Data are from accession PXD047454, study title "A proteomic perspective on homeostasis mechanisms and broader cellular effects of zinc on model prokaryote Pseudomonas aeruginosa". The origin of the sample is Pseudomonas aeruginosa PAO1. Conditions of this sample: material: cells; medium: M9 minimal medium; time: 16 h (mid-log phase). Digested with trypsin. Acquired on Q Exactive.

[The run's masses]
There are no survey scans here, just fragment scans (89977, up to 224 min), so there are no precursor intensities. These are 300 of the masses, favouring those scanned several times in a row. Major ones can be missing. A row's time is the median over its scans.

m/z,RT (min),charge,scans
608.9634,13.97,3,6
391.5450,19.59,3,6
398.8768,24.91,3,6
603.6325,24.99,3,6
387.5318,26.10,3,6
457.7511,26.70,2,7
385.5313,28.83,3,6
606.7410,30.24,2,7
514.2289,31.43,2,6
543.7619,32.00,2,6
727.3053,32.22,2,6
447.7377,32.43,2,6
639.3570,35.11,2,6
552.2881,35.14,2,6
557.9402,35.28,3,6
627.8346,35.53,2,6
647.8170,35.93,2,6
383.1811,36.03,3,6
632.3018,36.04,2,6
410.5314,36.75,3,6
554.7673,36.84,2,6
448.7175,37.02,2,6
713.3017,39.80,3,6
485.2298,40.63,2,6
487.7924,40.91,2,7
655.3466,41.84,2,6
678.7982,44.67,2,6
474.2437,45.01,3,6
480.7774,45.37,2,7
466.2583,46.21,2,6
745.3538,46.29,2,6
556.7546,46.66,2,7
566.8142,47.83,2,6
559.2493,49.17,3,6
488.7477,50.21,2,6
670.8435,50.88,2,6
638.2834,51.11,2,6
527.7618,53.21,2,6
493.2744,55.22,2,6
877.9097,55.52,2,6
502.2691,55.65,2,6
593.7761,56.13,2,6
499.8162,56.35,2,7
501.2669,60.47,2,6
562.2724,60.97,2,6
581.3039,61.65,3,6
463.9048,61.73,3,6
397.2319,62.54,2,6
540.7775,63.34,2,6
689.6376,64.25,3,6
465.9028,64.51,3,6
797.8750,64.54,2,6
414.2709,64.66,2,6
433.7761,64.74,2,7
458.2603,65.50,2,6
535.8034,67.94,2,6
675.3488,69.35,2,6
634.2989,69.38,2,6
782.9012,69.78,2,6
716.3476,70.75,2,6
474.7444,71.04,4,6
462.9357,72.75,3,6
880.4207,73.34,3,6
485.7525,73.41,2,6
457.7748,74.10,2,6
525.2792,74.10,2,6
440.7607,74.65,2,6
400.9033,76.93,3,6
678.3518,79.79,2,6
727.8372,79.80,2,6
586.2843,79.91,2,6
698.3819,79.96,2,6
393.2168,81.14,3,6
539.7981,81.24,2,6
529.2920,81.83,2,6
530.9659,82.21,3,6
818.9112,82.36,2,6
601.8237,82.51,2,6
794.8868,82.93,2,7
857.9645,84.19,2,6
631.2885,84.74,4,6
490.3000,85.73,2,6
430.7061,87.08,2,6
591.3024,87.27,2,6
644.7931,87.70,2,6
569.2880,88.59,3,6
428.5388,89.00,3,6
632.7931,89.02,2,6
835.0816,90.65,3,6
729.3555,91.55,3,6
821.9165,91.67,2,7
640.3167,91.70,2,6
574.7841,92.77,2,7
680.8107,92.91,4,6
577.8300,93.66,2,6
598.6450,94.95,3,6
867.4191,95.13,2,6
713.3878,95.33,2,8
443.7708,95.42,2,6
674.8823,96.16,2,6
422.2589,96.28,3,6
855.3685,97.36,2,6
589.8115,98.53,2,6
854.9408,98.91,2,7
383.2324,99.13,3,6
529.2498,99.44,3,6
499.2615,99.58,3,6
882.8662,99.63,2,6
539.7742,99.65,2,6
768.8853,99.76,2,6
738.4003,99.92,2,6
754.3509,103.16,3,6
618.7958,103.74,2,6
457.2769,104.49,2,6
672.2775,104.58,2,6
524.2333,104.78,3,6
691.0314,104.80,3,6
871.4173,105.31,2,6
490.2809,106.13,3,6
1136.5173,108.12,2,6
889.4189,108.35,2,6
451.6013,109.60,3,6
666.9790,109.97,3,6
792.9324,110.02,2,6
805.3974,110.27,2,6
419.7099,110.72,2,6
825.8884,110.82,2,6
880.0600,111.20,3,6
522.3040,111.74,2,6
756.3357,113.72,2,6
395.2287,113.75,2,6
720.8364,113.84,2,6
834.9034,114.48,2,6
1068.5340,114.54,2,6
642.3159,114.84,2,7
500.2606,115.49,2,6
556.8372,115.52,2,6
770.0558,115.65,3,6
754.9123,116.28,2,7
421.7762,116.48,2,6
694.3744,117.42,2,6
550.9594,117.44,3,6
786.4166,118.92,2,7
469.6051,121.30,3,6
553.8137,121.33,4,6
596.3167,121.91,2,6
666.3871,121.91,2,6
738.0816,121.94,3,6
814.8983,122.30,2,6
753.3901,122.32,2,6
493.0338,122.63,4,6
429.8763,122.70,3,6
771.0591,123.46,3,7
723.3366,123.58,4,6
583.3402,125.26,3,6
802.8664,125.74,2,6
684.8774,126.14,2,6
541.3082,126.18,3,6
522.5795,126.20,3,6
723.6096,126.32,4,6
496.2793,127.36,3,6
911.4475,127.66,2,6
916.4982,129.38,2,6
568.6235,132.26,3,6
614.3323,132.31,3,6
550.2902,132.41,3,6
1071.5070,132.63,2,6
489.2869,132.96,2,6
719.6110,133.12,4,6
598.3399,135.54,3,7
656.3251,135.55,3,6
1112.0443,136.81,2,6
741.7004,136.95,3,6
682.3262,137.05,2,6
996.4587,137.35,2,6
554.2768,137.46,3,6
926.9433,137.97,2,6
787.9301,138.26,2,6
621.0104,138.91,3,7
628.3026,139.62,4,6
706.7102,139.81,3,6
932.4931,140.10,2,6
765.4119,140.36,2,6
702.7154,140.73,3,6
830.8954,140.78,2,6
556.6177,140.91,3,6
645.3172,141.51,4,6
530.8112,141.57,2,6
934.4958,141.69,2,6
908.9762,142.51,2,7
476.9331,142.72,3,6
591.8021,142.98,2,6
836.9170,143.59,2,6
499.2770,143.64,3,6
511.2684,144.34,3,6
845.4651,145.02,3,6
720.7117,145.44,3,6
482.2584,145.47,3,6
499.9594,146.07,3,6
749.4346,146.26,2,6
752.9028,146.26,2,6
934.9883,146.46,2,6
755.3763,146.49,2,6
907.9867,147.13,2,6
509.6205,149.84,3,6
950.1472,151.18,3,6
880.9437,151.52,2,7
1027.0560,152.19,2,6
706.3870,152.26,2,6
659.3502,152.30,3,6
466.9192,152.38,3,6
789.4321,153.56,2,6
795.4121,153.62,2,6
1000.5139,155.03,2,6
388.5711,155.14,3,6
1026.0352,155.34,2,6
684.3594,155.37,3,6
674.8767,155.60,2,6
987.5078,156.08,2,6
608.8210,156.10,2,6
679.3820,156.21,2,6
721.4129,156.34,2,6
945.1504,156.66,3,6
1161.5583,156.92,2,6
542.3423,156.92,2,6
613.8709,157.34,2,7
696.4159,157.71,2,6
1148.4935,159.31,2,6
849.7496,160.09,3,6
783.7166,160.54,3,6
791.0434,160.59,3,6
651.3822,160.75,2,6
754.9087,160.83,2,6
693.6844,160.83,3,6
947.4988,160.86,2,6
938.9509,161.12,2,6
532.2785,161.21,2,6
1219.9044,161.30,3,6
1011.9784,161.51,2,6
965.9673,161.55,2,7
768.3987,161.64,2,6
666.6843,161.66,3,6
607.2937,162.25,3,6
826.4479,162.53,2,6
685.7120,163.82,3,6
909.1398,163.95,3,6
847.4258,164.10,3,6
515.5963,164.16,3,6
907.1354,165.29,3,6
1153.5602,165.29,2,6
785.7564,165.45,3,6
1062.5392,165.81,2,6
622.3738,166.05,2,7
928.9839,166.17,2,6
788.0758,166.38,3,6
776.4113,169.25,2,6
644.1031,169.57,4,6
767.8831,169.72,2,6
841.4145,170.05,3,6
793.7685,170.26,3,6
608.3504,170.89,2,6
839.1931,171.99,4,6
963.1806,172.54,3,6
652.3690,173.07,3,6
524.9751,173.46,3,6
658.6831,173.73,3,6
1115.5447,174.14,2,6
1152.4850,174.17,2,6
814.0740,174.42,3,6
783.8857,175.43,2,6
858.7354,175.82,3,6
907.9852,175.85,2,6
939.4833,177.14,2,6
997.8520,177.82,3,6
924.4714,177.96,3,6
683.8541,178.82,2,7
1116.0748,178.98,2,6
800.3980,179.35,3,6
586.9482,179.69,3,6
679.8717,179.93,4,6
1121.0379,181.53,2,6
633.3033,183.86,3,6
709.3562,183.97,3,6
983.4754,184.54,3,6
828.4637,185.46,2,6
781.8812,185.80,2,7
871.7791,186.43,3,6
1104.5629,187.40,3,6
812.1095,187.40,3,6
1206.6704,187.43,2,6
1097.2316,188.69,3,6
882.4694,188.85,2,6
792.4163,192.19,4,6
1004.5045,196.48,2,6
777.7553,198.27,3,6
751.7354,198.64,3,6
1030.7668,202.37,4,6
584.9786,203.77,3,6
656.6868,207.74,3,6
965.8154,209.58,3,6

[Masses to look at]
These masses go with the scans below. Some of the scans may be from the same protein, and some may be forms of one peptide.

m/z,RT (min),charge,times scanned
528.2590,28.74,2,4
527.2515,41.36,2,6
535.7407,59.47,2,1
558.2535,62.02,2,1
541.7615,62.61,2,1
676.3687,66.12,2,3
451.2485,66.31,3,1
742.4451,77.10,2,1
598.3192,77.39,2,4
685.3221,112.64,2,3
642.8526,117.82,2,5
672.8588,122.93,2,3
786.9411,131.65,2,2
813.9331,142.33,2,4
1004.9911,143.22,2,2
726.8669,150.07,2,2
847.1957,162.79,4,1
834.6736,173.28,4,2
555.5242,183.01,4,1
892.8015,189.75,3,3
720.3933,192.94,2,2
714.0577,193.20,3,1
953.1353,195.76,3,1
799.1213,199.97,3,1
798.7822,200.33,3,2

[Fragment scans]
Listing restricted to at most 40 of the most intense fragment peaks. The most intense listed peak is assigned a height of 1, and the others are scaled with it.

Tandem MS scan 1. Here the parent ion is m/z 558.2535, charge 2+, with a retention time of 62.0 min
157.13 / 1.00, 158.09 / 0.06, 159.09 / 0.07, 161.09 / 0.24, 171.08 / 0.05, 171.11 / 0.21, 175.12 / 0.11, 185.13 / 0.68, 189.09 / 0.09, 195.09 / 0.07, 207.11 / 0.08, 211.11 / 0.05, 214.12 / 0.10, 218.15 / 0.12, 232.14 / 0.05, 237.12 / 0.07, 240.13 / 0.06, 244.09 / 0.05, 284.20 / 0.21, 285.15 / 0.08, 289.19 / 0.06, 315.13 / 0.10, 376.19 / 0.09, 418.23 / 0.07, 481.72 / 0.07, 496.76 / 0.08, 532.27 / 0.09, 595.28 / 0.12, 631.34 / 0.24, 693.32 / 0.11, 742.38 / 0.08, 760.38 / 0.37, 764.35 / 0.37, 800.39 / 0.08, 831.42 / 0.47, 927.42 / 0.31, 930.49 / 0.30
Leading candidate: STYADSSWAK
Confidence: fairly confident, 90%
Assignments:
764.35  y7
927.42  y8
161.09  a2
218.15  y2
693.32  y6
189.09  b2
159.09  Imm-W
171.08  b2-H2O
Likely also present: AIVAEVNEAAK, 2+, precursor 557.81. Ions: b2 185.13, b3 284.20, y3 289.19, y4 418.23, y5 532.27, y6 631.34, y7 760.38, y8 831.42, y9 930.49

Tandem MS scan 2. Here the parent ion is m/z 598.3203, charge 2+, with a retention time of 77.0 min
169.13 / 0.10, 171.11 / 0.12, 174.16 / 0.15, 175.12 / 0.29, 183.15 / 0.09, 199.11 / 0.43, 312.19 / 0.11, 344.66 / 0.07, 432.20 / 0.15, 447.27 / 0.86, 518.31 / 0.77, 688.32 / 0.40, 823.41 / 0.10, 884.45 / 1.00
Leading candidate: TPIPVPTEADR
Confidence: fairly confident, 90%
Assignments:
884.45  y8
199.11  b2
688.32  y6
175.12  y1
171.11  a2
312.19  b3
344.66  y6²⁺

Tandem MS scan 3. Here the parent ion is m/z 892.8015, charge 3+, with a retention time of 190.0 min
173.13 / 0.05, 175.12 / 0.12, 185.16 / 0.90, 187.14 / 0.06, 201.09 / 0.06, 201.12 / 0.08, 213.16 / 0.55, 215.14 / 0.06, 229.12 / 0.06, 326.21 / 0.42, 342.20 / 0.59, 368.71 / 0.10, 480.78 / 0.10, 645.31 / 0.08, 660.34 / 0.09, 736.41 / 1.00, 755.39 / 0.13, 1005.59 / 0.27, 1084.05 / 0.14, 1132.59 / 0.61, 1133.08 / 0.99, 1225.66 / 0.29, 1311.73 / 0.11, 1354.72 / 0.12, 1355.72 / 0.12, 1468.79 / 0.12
Leading candidate: LVEAPPSEEEKLEGYGLVPFGLFR
Confidence: fairly confident, 90%
Assignments:
736.41  y6
185.16  a2
1132.59  y20²⁺
342.20  b3
213.16  b2
1225.66  y11
1005.59  y9
1084.05  y19²⁺
1355.72  y12 M+1
175.12  y1
1354.72  y12
368.71  y6²⁺
201.12  internal VE-CO
229.12  internal VE
201.09  internal EA

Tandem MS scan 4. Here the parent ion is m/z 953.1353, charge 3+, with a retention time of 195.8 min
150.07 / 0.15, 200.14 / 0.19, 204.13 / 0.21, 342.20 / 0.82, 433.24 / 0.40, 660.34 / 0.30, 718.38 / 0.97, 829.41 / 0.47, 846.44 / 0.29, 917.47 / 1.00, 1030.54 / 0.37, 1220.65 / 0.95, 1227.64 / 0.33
Leading candidate: LDLLGAC(+57.02)GWEQEELGGVLAQGVESAAGK
Confidence: fairly confident, 90%
Assignments:
917.47  y10
718.38  y8
342.20  b3
829.41  y9-NH3
433.24  y5
1030.54  y11
846.44  y9
204.13  y2

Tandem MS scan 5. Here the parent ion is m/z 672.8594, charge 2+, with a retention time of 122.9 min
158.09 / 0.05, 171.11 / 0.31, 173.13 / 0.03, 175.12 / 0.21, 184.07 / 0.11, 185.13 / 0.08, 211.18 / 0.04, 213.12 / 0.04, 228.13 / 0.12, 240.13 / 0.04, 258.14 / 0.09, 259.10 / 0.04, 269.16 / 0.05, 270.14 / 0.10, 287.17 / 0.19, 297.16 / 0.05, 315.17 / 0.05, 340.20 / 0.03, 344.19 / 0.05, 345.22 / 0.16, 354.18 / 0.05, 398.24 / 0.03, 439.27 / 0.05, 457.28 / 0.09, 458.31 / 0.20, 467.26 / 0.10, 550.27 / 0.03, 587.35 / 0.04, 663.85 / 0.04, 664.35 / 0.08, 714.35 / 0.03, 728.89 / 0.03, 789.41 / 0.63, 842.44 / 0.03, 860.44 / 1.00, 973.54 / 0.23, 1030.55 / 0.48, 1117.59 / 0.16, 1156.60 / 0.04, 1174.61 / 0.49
Leading candidate: GIGSGLADSELGLR
Confidence: tentative, 50%
Lower-ranked matches: GLGSGLADSELGLR (tentative, 50%)
Assignments (top candidate):
860.44  y8
789.41  y7
1174.61  y12
1030.55  y10
171.11  b2
973.54  y9
175.12  y1
458.31  y4
287.17  a4
1117.59  y11
345.22  y3
228.13  b3
467.26  b6-H2O
258.14  internal IGS
664.35  prec-NH3²⁺
185.13  internal LA
297.16  b4-H2O
354.18  b5-H2O
315.17  b4
158.09  y1-NH3
663.85  prec-H2O²⁺
587.35  y5
240.13  internal IGS-H2O
1156.60  y12-H2O
842.44  y8-H2O

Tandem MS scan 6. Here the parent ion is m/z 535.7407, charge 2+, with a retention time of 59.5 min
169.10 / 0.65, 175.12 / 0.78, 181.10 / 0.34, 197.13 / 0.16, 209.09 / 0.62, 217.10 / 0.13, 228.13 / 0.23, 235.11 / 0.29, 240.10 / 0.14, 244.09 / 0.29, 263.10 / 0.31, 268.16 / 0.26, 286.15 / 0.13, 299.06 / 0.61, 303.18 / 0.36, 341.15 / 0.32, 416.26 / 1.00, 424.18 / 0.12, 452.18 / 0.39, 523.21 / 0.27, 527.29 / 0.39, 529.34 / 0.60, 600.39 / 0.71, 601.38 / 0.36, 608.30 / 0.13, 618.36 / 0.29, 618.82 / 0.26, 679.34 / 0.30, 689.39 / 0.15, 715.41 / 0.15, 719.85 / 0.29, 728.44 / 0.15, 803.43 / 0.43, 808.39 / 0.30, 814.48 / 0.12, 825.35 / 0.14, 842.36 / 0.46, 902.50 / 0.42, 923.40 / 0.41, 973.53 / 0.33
Leading candidate: FDEAEQGFK
Confidence: leaning, 75%
Assignments:
923.40  y8
263.10  b2
808.39  y7
679.34  y6
235.11  a2
608.30  y5
Likely also present: EPDQAILQR, 2+, precursor 535.28. Ions: y1 175.12, y2 303.18, y3 416.26, y4 529.34, y5 600.39, y6 728.44

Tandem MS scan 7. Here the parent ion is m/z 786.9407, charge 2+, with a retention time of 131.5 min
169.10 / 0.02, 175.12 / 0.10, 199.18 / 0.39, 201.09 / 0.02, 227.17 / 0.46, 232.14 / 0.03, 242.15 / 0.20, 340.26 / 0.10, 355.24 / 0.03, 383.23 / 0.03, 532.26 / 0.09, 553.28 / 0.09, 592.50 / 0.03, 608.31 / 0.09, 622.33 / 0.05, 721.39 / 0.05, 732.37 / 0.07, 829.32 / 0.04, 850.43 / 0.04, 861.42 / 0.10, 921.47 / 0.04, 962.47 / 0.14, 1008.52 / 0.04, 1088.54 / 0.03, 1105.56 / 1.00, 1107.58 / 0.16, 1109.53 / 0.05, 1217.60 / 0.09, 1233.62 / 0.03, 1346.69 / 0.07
Leading candidate: LILQPSAEVNLYGR
Confidence: confident, 99%
Assignments:
1105.56  y10
227.17  b2
199.18  a2
242.15  internal LQ
175.12  y1
340.26  b3
608.31  y11-H2O²⁺
553.28  y10²⁺
1346.69  y12
721.39  y6
622.33  y5
1008.52  y9
921.47  y8
850.43  y7
1233.62  y11
1088.54  y10-NH3
232.14  y2
201.09  internal AE

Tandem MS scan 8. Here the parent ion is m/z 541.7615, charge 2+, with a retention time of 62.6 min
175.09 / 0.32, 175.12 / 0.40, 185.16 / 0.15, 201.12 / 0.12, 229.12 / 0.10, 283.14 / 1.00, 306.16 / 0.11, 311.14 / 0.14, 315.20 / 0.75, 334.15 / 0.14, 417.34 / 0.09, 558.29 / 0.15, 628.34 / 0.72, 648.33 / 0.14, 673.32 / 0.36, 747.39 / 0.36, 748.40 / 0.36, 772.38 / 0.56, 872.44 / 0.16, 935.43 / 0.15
Leading candidate: FYVDQDPAK
Confidence: confident, 99%
Assignments:
283.14  a2
315.20  y3
772.38  y7
673.32  y6
558.29  y5
311.14  b2
201.12  y2-NH3

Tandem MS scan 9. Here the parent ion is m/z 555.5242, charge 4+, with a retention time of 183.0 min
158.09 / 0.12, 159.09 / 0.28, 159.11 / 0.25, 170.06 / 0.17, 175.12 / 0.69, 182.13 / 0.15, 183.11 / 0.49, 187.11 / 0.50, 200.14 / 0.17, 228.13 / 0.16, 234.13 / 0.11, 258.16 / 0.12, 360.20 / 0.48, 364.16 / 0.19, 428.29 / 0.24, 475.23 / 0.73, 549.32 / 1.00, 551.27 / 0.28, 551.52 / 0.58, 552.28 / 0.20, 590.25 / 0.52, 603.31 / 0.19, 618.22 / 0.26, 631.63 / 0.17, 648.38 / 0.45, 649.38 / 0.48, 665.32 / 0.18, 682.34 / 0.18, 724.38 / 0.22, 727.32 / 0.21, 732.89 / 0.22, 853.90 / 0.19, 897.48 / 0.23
Leading candidate: none found

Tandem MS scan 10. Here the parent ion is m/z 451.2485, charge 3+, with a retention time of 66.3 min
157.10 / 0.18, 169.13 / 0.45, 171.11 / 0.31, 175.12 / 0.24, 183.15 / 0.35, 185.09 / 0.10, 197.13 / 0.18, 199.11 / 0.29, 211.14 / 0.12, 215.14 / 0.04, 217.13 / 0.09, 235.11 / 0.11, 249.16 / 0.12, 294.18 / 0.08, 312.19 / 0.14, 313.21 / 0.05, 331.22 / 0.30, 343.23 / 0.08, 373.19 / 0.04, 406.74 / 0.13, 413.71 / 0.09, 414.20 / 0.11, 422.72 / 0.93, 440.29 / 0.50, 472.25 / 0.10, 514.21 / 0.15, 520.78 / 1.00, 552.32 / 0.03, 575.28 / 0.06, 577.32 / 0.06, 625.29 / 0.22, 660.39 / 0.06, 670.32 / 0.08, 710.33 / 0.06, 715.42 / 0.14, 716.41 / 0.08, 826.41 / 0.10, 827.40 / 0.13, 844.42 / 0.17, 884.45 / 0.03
Compared with scan 2, this peptide measures about 156.10 Da heavier. Shared peaks include that scan's b2, b3 and y1. Moved by the same mass, divided by the ion's charge: scan 2's y6 to 844.42 (y7 here), y6²⁺ to 422.72 (y7²⁺ here).
Leading candidate: TPIPVPTEADRR
Confidence: confident, 99%
Assignments:
520.78  y9²⁺
422.72  y7²⁺
169.13  internal PV-CO
183.15  internal PI-CO
171.11  a2
331.22  y2
199.11  b2
175.12  y1
197.13  internal PV
844.42  y7
514.21  internal PTEAD
312.19  b3
827.40  y7-NH3
211.14  internal PI
414.20  y7-NH3²⁺
826.41  y7-H2O
472.25  y8²⁺
413.71  y7-H2O²⁺
670.32  internal PTEADR
294.18  b3-H2O
577.32  y10²⁺
313.21  y2-H2O

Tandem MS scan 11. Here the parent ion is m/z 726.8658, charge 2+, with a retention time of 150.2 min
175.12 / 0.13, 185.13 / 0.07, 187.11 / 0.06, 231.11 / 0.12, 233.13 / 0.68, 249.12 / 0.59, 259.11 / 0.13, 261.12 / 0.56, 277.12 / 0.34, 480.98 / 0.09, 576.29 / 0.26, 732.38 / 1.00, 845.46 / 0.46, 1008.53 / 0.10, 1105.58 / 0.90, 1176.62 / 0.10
Leading candidate: EFAPYIGVTWNR
Confidence: confident, 99%
Assignments:
732.38  y6
1105.58  y9
233.13  internal PY-CO
249.12  a2
261.12  internal PY
845.46  y7
277.12  b2
576.29  y4
259.11  b2-H2O
175.12  y1
1176.62  y10
1008.53  y8

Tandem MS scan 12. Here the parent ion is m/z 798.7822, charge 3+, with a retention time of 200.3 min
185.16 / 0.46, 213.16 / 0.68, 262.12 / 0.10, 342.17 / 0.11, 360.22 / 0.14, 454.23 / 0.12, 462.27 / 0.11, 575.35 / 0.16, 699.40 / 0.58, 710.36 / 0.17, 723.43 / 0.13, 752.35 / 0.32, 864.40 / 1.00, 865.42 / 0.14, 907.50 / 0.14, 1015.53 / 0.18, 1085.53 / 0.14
Leading candidate: VIFPPGPLIFNALNTTPLENVK
Confidence: tentative, 60%
Assignments:
213.16  b2
699.40  y6
185.16  a2
1015.53  y9
575.35  internal PPGPLI
360.22  b3
454.23  internal PLEN
462.27  internal PPGPL
262.12  internal FN

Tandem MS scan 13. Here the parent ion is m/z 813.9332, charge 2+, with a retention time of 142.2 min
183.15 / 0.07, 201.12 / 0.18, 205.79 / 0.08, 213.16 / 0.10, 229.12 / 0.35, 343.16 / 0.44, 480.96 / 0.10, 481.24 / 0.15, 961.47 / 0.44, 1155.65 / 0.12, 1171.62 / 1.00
Leading candidate: DLNIPIPNNGYLQR
Confidence: fairly confident, 90%
Assignments:
1171.62  y10
961.47  y8
343.16  b3
229.12  b2
201.12  a2
481.24  y8²⁺

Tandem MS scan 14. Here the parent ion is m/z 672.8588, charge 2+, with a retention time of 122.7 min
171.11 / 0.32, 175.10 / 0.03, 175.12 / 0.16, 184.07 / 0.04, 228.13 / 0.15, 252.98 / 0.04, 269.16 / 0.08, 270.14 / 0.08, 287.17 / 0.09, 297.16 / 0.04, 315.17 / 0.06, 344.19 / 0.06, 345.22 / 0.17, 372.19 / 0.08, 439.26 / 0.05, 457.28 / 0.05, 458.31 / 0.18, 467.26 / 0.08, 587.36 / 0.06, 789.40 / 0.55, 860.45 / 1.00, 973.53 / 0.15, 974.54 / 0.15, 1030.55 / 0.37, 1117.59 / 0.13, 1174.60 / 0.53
Leading candidate: GIGSGLADSELGLR
Confidence: tentative, 50%
Lower-ranked matches: GLGSGLADSELGLR (tentative, 50%)
Assignments (top candidate):
860.45  y8
789.40  y7
1174.60  y12
1030.55  y10
171.11  b2
458.31  y4
345.22  y3
175.12  y1
228.13  b3
974.54  y9 M+1
973.53  y9
1117.59  y11
287.17  a4
467.26  b6-H2O
372.19  b5
315.17  b4
344.19  a5
297.16  b4-H2O

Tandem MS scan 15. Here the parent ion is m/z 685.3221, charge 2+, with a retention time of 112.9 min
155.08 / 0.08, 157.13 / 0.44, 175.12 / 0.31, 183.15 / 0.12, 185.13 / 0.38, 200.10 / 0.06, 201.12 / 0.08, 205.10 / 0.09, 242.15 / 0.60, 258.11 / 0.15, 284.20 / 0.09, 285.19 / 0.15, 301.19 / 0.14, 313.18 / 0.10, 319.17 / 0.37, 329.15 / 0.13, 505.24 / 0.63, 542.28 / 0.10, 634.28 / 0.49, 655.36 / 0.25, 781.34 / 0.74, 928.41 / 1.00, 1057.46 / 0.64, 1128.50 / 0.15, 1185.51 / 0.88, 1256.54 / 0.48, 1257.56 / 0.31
Leading candidate: IAGAEFFEGEGSR
Confidence: confident, 99%
Assignments:
928.41  y8
1185.51  y11
781.34  y7
1057.46  y9
505.24  y5
242.15  b3
634.28  y6
1256.54  y12
157.13  a2
185.13  b2
319.17  y3
175.12  y1
285.19  a4
258.11  internal GAE
1128.50  y10
329.15  internal AGAE
313.18  b4
200.10  internal AGA

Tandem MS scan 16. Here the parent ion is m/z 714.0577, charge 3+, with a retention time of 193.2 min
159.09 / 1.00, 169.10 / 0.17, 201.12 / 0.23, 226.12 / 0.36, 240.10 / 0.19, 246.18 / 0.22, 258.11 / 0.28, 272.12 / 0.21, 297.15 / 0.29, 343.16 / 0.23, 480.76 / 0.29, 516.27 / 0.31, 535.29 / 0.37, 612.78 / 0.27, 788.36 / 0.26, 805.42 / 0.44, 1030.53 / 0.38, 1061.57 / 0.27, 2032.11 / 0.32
Leading candidate: AAEALWLELLPQAAQPYQK
Confidence: fairly confident, 90%
Assignments:
159.09  Imm-W
805.42  y7
1030.53  y9
535.29  y4
226.12  internal PQ
297.15  internal PQA
343.16  b4
272.12  b3

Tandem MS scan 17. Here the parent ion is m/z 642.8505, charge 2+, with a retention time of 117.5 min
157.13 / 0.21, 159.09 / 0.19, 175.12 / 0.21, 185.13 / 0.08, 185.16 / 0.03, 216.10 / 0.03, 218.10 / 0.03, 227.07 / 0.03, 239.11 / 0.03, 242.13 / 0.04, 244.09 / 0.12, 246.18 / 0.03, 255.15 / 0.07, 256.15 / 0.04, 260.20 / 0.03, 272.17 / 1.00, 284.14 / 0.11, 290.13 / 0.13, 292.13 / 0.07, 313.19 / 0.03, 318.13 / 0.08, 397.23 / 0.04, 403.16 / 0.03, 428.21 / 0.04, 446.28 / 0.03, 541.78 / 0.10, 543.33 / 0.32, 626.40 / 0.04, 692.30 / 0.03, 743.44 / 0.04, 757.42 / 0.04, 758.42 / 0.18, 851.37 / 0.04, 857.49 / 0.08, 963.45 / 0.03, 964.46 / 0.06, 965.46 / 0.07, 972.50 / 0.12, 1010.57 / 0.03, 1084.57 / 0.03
Leading candidate: ALQDVSQPWLK
Confidence: confident, 99%
Assignments:
543.33  y4
157.13  a2
159.09  Imm-W
758.42  y6
541.78  y9-H2O²⁺
185.13  b2
857.49  y7
428.21  b4
397.23  internal PWL
313.19  b3
260.20  y2
446.28  y3

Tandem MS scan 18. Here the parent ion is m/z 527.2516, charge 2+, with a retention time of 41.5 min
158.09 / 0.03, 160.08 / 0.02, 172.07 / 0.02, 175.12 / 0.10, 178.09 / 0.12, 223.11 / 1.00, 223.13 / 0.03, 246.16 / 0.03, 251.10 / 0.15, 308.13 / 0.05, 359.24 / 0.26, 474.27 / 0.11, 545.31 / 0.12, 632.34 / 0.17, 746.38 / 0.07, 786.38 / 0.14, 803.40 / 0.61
Leading candidate: SYGNSADLAR
Confidence: confident, 99%
Assignments:
223.11  a2
803.40  y8
359.24  y3
632.34  y6
251.10  b2
786.38  y8-NH3
545.31  y5
474.27  y4
175.12  y1
746.38  y7
308.13  b3
246.16  y2
158.09  y1-NH3

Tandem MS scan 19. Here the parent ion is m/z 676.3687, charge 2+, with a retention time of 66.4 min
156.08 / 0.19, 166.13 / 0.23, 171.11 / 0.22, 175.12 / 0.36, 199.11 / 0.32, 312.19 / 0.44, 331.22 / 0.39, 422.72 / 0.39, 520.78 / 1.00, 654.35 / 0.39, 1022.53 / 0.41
The same neutral mass as scan 10, at another charge and at about the same time. Recurring here: that scan's b2, b3, y1, y2, y7²⁺ and y9²⁺.
Leading candidate: TPIPVPTEADRR
Confidence: fairly confident, 90%
Assignments:
520.78  y9²⁺
312.19  b3
1022.53  y9-H2O
331.22  y2
422.72  y7²⁺
175.12  y1
199.11  b2
171.11  a2

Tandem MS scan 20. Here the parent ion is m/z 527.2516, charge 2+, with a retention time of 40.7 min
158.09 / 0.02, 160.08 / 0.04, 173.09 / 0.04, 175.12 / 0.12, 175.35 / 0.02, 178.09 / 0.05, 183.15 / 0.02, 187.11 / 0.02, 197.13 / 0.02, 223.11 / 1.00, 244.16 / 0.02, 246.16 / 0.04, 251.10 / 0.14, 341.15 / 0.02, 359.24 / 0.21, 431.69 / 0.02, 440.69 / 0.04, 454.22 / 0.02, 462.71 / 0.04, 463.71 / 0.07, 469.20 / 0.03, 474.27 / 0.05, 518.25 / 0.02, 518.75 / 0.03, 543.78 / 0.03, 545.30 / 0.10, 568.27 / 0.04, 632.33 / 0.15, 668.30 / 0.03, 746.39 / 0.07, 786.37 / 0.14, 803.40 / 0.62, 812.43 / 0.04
Same precursor as scan 18. Shared peaks include scan 18's y1, y2, y3, y4, y5, y6, y7 and y8.
Leading candidate: SYGNSADLAR
Confidence: confident, 99%
Assignments:
223.11  a2
803.40  y8
359.24  y3
632.33  y6
786.37  y8-NH3
251.10  b2
175.12  y1
545.30  y5
746.39  y7
474.27  y4
246.16  y2
518.75  prec-NH3²⁺
518.25  prec-H2O²⁺
158.09  y1-NH3

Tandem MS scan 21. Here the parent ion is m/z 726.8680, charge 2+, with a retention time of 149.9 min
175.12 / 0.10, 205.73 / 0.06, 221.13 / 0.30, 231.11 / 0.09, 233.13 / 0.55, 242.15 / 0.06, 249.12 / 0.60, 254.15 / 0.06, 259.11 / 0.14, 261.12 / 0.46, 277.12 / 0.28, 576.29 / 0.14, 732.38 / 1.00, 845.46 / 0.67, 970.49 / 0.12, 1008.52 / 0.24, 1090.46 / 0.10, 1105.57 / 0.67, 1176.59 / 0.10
Same precursor as scan 11 and at about the same time. Shared peaks include scan 11's b2, y1, y4, y6, y7, y8 and y9.
Leading candidate: EFAPYIGVTWNR
Confidence: confident, 99%
Assignments:
732.38  y6
1105.57  y9
845.46  y7
249.12  a2
233.13  internal PY-CO
261.12  internal PY
277.12  b2
1008.52  y8
259.11  b2-H2O
576.29  y4
175.12  y1

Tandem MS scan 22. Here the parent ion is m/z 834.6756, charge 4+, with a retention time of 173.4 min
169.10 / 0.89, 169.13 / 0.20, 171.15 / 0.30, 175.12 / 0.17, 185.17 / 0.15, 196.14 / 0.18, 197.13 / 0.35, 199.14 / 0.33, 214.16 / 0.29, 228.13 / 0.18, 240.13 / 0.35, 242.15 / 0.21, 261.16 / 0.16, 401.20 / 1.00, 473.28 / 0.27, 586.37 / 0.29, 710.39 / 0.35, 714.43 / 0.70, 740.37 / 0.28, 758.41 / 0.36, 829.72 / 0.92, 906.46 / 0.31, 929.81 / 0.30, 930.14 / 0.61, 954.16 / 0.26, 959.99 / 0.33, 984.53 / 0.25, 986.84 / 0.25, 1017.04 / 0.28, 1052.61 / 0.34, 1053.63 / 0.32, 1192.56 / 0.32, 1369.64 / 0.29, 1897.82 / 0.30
Leading candidate: none found

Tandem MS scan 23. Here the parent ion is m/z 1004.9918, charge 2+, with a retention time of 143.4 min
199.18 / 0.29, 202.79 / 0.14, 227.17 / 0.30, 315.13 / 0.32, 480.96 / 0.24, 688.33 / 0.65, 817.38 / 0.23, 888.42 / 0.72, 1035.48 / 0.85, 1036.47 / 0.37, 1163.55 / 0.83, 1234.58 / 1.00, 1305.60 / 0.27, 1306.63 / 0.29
Leading candidate: LLAQDYAAQFAEAEQGQR
Confidence: fairly confident, 90%
Assignments:
1234.58  y11
1035.48  y9
1163.55  y10
888.42  y8
688.33  y6
315.13  internal AQD
227.17  b2
199.18  a2
1305.60  y12
817.38  y7

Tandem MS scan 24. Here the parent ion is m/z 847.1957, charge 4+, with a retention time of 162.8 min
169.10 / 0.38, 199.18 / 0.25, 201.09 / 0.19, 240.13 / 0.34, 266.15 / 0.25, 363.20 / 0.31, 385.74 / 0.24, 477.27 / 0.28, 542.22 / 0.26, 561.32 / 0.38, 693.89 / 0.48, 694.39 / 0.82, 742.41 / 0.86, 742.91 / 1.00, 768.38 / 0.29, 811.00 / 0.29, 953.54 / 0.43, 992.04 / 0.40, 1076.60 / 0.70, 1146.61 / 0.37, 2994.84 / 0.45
Leading candidate: LLPGDGSQPPALPAASEAETPPPAPAPSPLAELAR
Confidence: tentative, 60%
Assignments:
742.91  y15²⁺ M+1
742.41  y15²⁺
693.89  y14²⁺
953.54  y9
561.32  y11²⁺
1146.61  b12
240.13  internal PAA
363.20  internal PPPA
768.38  b8
477.27  y9²⁺
542.22  internal PGDGSQ
266.15  internal PPA
199.18  a2

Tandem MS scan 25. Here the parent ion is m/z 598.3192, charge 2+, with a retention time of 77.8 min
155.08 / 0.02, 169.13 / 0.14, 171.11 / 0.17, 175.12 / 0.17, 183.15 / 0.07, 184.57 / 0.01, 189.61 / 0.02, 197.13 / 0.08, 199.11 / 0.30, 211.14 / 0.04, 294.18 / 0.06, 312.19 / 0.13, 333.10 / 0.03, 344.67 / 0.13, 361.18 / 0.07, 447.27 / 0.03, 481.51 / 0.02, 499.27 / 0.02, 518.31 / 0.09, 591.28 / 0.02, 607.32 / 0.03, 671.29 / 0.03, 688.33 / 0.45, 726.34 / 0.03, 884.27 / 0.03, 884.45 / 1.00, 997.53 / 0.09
Same precursor as scan 2. The peaks in common include that scan's b2, b3, y1, y6, y6²⁺ and y8.
Leading candidate: TPIPVPTEADR
Confidence: confident, 99%
Assignments:
884.45  y8
688.33  y6
199.11  b2
171.11  a2
175.12  y1
169.13  internal PV-CO
344.67  y6²⁺
312.19  b3
997.53  y9
197.13  internal PV
361.18  y3
183.15  internal PI-CO
294.18  b3-H2O
211.14  internal PI
591.28  y5
499.27  y9²⁺

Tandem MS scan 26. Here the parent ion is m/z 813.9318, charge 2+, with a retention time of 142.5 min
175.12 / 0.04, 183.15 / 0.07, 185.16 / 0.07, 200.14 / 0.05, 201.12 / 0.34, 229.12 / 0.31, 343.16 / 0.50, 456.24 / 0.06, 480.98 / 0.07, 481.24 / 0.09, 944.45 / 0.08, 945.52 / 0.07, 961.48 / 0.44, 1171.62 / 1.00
Same precursor as scan 13 and at about the same time. Shared peaks include scan 13's b2, b3, y8, y8²⁺ and y10.
Leading candidate: DLNIPIPNNGYLQR
Confidence: fairly confident, 90%
Assignments:
1171.62  y10
343.16  b3
961.48  y8
201.12  a2
229.12  b2
481.24  y8²⁺
944.45  y8-NH3
456.24  b4
175.12  y1

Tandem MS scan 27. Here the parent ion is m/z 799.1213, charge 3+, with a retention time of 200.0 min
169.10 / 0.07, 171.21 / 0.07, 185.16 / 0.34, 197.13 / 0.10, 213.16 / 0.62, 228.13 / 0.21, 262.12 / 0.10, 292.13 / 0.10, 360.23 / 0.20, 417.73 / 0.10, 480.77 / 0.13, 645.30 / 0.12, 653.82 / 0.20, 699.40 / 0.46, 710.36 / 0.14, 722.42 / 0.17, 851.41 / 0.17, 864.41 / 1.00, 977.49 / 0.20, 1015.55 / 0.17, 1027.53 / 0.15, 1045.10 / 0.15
Leading candidate: VIFPPGPLIFNALNTTPLENVK with an M+1 precursor
Confidence: tentative, 60%
Assignments:
213.16  b2
699.40  y6
185.16  a2
360.23  b3
1015.55  y9

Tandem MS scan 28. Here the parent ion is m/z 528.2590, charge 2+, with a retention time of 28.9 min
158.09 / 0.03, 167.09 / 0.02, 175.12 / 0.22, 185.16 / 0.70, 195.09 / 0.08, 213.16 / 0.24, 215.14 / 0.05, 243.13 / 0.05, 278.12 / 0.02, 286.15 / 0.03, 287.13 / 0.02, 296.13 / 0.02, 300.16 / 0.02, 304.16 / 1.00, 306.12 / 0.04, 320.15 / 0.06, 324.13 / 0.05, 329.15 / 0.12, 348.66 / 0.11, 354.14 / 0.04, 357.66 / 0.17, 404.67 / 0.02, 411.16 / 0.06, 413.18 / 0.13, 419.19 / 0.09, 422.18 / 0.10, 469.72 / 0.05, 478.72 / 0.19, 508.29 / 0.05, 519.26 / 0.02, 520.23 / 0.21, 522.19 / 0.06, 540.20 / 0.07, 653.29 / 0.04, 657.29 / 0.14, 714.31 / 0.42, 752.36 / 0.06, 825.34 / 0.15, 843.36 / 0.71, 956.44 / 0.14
Leading candidate: VFGDLDSFR
Confidence: leaning, 80%
Assignments:
304.16  b3
175.12  y1
478.72  y8²⁺
956.44  y8
419.19  b4
752.36  y6
469.72  y8-H2O²⁺
158.09  y1-NH3
519.26  prec-H2O²⁺

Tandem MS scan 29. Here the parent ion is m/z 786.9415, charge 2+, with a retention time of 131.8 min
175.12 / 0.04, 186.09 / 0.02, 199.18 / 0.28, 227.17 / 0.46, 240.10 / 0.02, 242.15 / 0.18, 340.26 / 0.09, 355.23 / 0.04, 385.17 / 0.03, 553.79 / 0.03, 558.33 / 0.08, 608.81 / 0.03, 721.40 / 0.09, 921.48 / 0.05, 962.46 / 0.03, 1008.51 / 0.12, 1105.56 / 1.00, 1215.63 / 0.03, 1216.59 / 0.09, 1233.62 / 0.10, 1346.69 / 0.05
The same precursor as scan 7 and at about the same time. Recurring here: that scan's b3, y1, y6, y8, y9, y10, y11 and y12.
Leading candidate: LILQPSAEVNLYGR
Confidence: confident, 99%
Assignments:
1105.56  y10
227.17  b2
199.18  a2
242.15  internal LQ
1008.51  y9
1233.62  y11
340.26  b3
1216.59  y11-NH3
721.40  y6
921.48  y8
1346.69  y12
175.12  y1
355.23  internal ILQ
1215.63  y11-H2O
608.81  y11-NH3²⁺
385.17  internal PSAE

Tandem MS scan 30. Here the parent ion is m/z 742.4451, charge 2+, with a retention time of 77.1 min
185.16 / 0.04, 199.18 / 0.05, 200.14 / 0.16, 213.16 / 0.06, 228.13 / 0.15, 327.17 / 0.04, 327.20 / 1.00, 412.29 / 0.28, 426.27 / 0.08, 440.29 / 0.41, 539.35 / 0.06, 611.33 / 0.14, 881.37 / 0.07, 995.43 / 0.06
Leading candidate: QVVPLRRLFEAR
Confidence: tentative, 60%
Assignments:
327.20  b3
200.14  a2
228.13  b2

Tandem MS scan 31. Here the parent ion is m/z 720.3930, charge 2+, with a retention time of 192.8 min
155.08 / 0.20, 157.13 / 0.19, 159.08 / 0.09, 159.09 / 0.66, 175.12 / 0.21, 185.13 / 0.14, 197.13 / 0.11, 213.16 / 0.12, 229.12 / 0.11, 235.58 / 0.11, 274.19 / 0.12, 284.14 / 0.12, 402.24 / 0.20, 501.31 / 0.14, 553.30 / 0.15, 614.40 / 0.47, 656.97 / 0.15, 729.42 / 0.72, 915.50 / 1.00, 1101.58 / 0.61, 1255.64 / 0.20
Leading candidate: AIGPWWDLVAGVR
Confidence: confident, 99%
Assignments:
915.50  y8
729.42  y7
159.09  Imm-W
1101.58  y9
614.40  y6
175.12  y1
1255.64  y11
402.24  y4
155.08  internal GP
157.13  a2
185.13  b2
501.31  y5
213.16  internal LV
274.19  y2
284.14  internal PW
229.12  internal DL

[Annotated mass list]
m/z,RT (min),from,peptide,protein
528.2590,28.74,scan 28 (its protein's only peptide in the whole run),VFGDLDSFR (uncertain),"DEAD/DEAH box helicase (A0A894X6V6), if the peptide is right (rests on one peptide)"
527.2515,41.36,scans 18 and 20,SYGNSADLAR,pcoB
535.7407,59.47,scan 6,FDEAEQGFK (uncertain),"Outer membrane assembly lipoprotein YfiO (Q9HTC5), if the peptide is right"
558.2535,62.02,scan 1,STYADSSWAK,Outer membrane assembly lipoprotein YfiO (Q9HTC5)
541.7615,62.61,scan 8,FYVDQDPAK,Outer membrane assembly lipoprotein YfiO (Q9HTC5)
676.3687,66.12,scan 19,TPIPVPTEADRR,pcoB
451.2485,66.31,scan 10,TPIPVPTEADRR,pcoB
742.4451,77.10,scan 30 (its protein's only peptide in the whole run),QVVPLRRLFEAR (uncertain),"Type VI secretion system contractile sheath small subunit (Q9I1B4), if the peptide is right (rests on one peptide)"
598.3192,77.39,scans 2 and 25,TPIPVPTEADR,pcoB
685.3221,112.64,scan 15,IAGAEFFEGEGSR,Outer membrane assembly lipoprotein YfiO (Q9HTC5)
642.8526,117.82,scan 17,ALQDVSQPWLK,Outer membrane assembly lipoprotein YfiO (Q9HTC5)
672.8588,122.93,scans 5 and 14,GIGSGLADSELGLR (I or L uncertain),pcoB
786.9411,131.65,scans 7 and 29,LILQPSAEVNLYGR,pcoB
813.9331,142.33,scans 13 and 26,DLNIPIPNNGYLQR,ung
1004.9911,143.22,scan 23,LLAQDYAAQFAEAEQGQR,Outer membrane assembly lipoprotein YfiO (Q9HTC5)
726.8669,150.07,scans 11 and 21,EFAPYIGVTWNR,pcoB
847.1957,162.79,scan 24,LLPGDGSQPPALPAASEAETPPPAPAPSPLAELAR (uncertain),"Outer membrane assembly lipoprotein YfiO (Q9HTC5), if the peptide is right"
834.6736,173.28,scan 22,unassigned,-
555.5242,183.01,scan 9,unassigned,-
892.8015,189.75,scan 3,LVEAPPSEEEKLEGYGLVPFGLFR,Outer membrane assembly lipoprotein YfiO (Q9HTC5)
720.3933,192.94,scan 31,AIGPWWDLVAGVR,pcoB
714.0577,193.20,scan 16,AAEALWLELLPQAAQPYQK,Outer membrane assembly lipoprotein YfiO (Q9HTC5)
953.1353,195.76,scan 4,LDLLGAC(+57.02)GWEQEELGGVLAQGVESAAGK,Outer membrane assembly lipoprotein YfiO (Q9HTC5)
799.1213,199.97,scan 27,VIFPPGPLIFNALNTTPLENVK with an M+1 precursor (uncertain),"ung, if the peptide is right"
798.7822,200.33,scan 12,VIFPPGPLIFNALNTTPLENVK (uncertain),"ung, if the peptide is right"

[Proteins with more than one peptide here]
- Scans 1, 3, 4, 8, 15, 16, 17 and 23: 8 peptides of Outer membrane assembly lipoprotein YfiO (PA5441, Q9HTC5). These scans cover residues 69-92, 138-150, 184-211, 237-247, 322-339, 416-424, 459-477 and 718-727 of its 733 residues. Scans 6 and 24 may belong here too.
- Scans 2, 5, 7, 10, 11, 14, 18, 19, 20, 21, 25, 29 and 31: 7 peptides of Copper resistance protein B (pcoB, Q9I251). These scans cover residues 92-103, 179-191, 245-258, 264-277 and 285-306 of its 325 residues.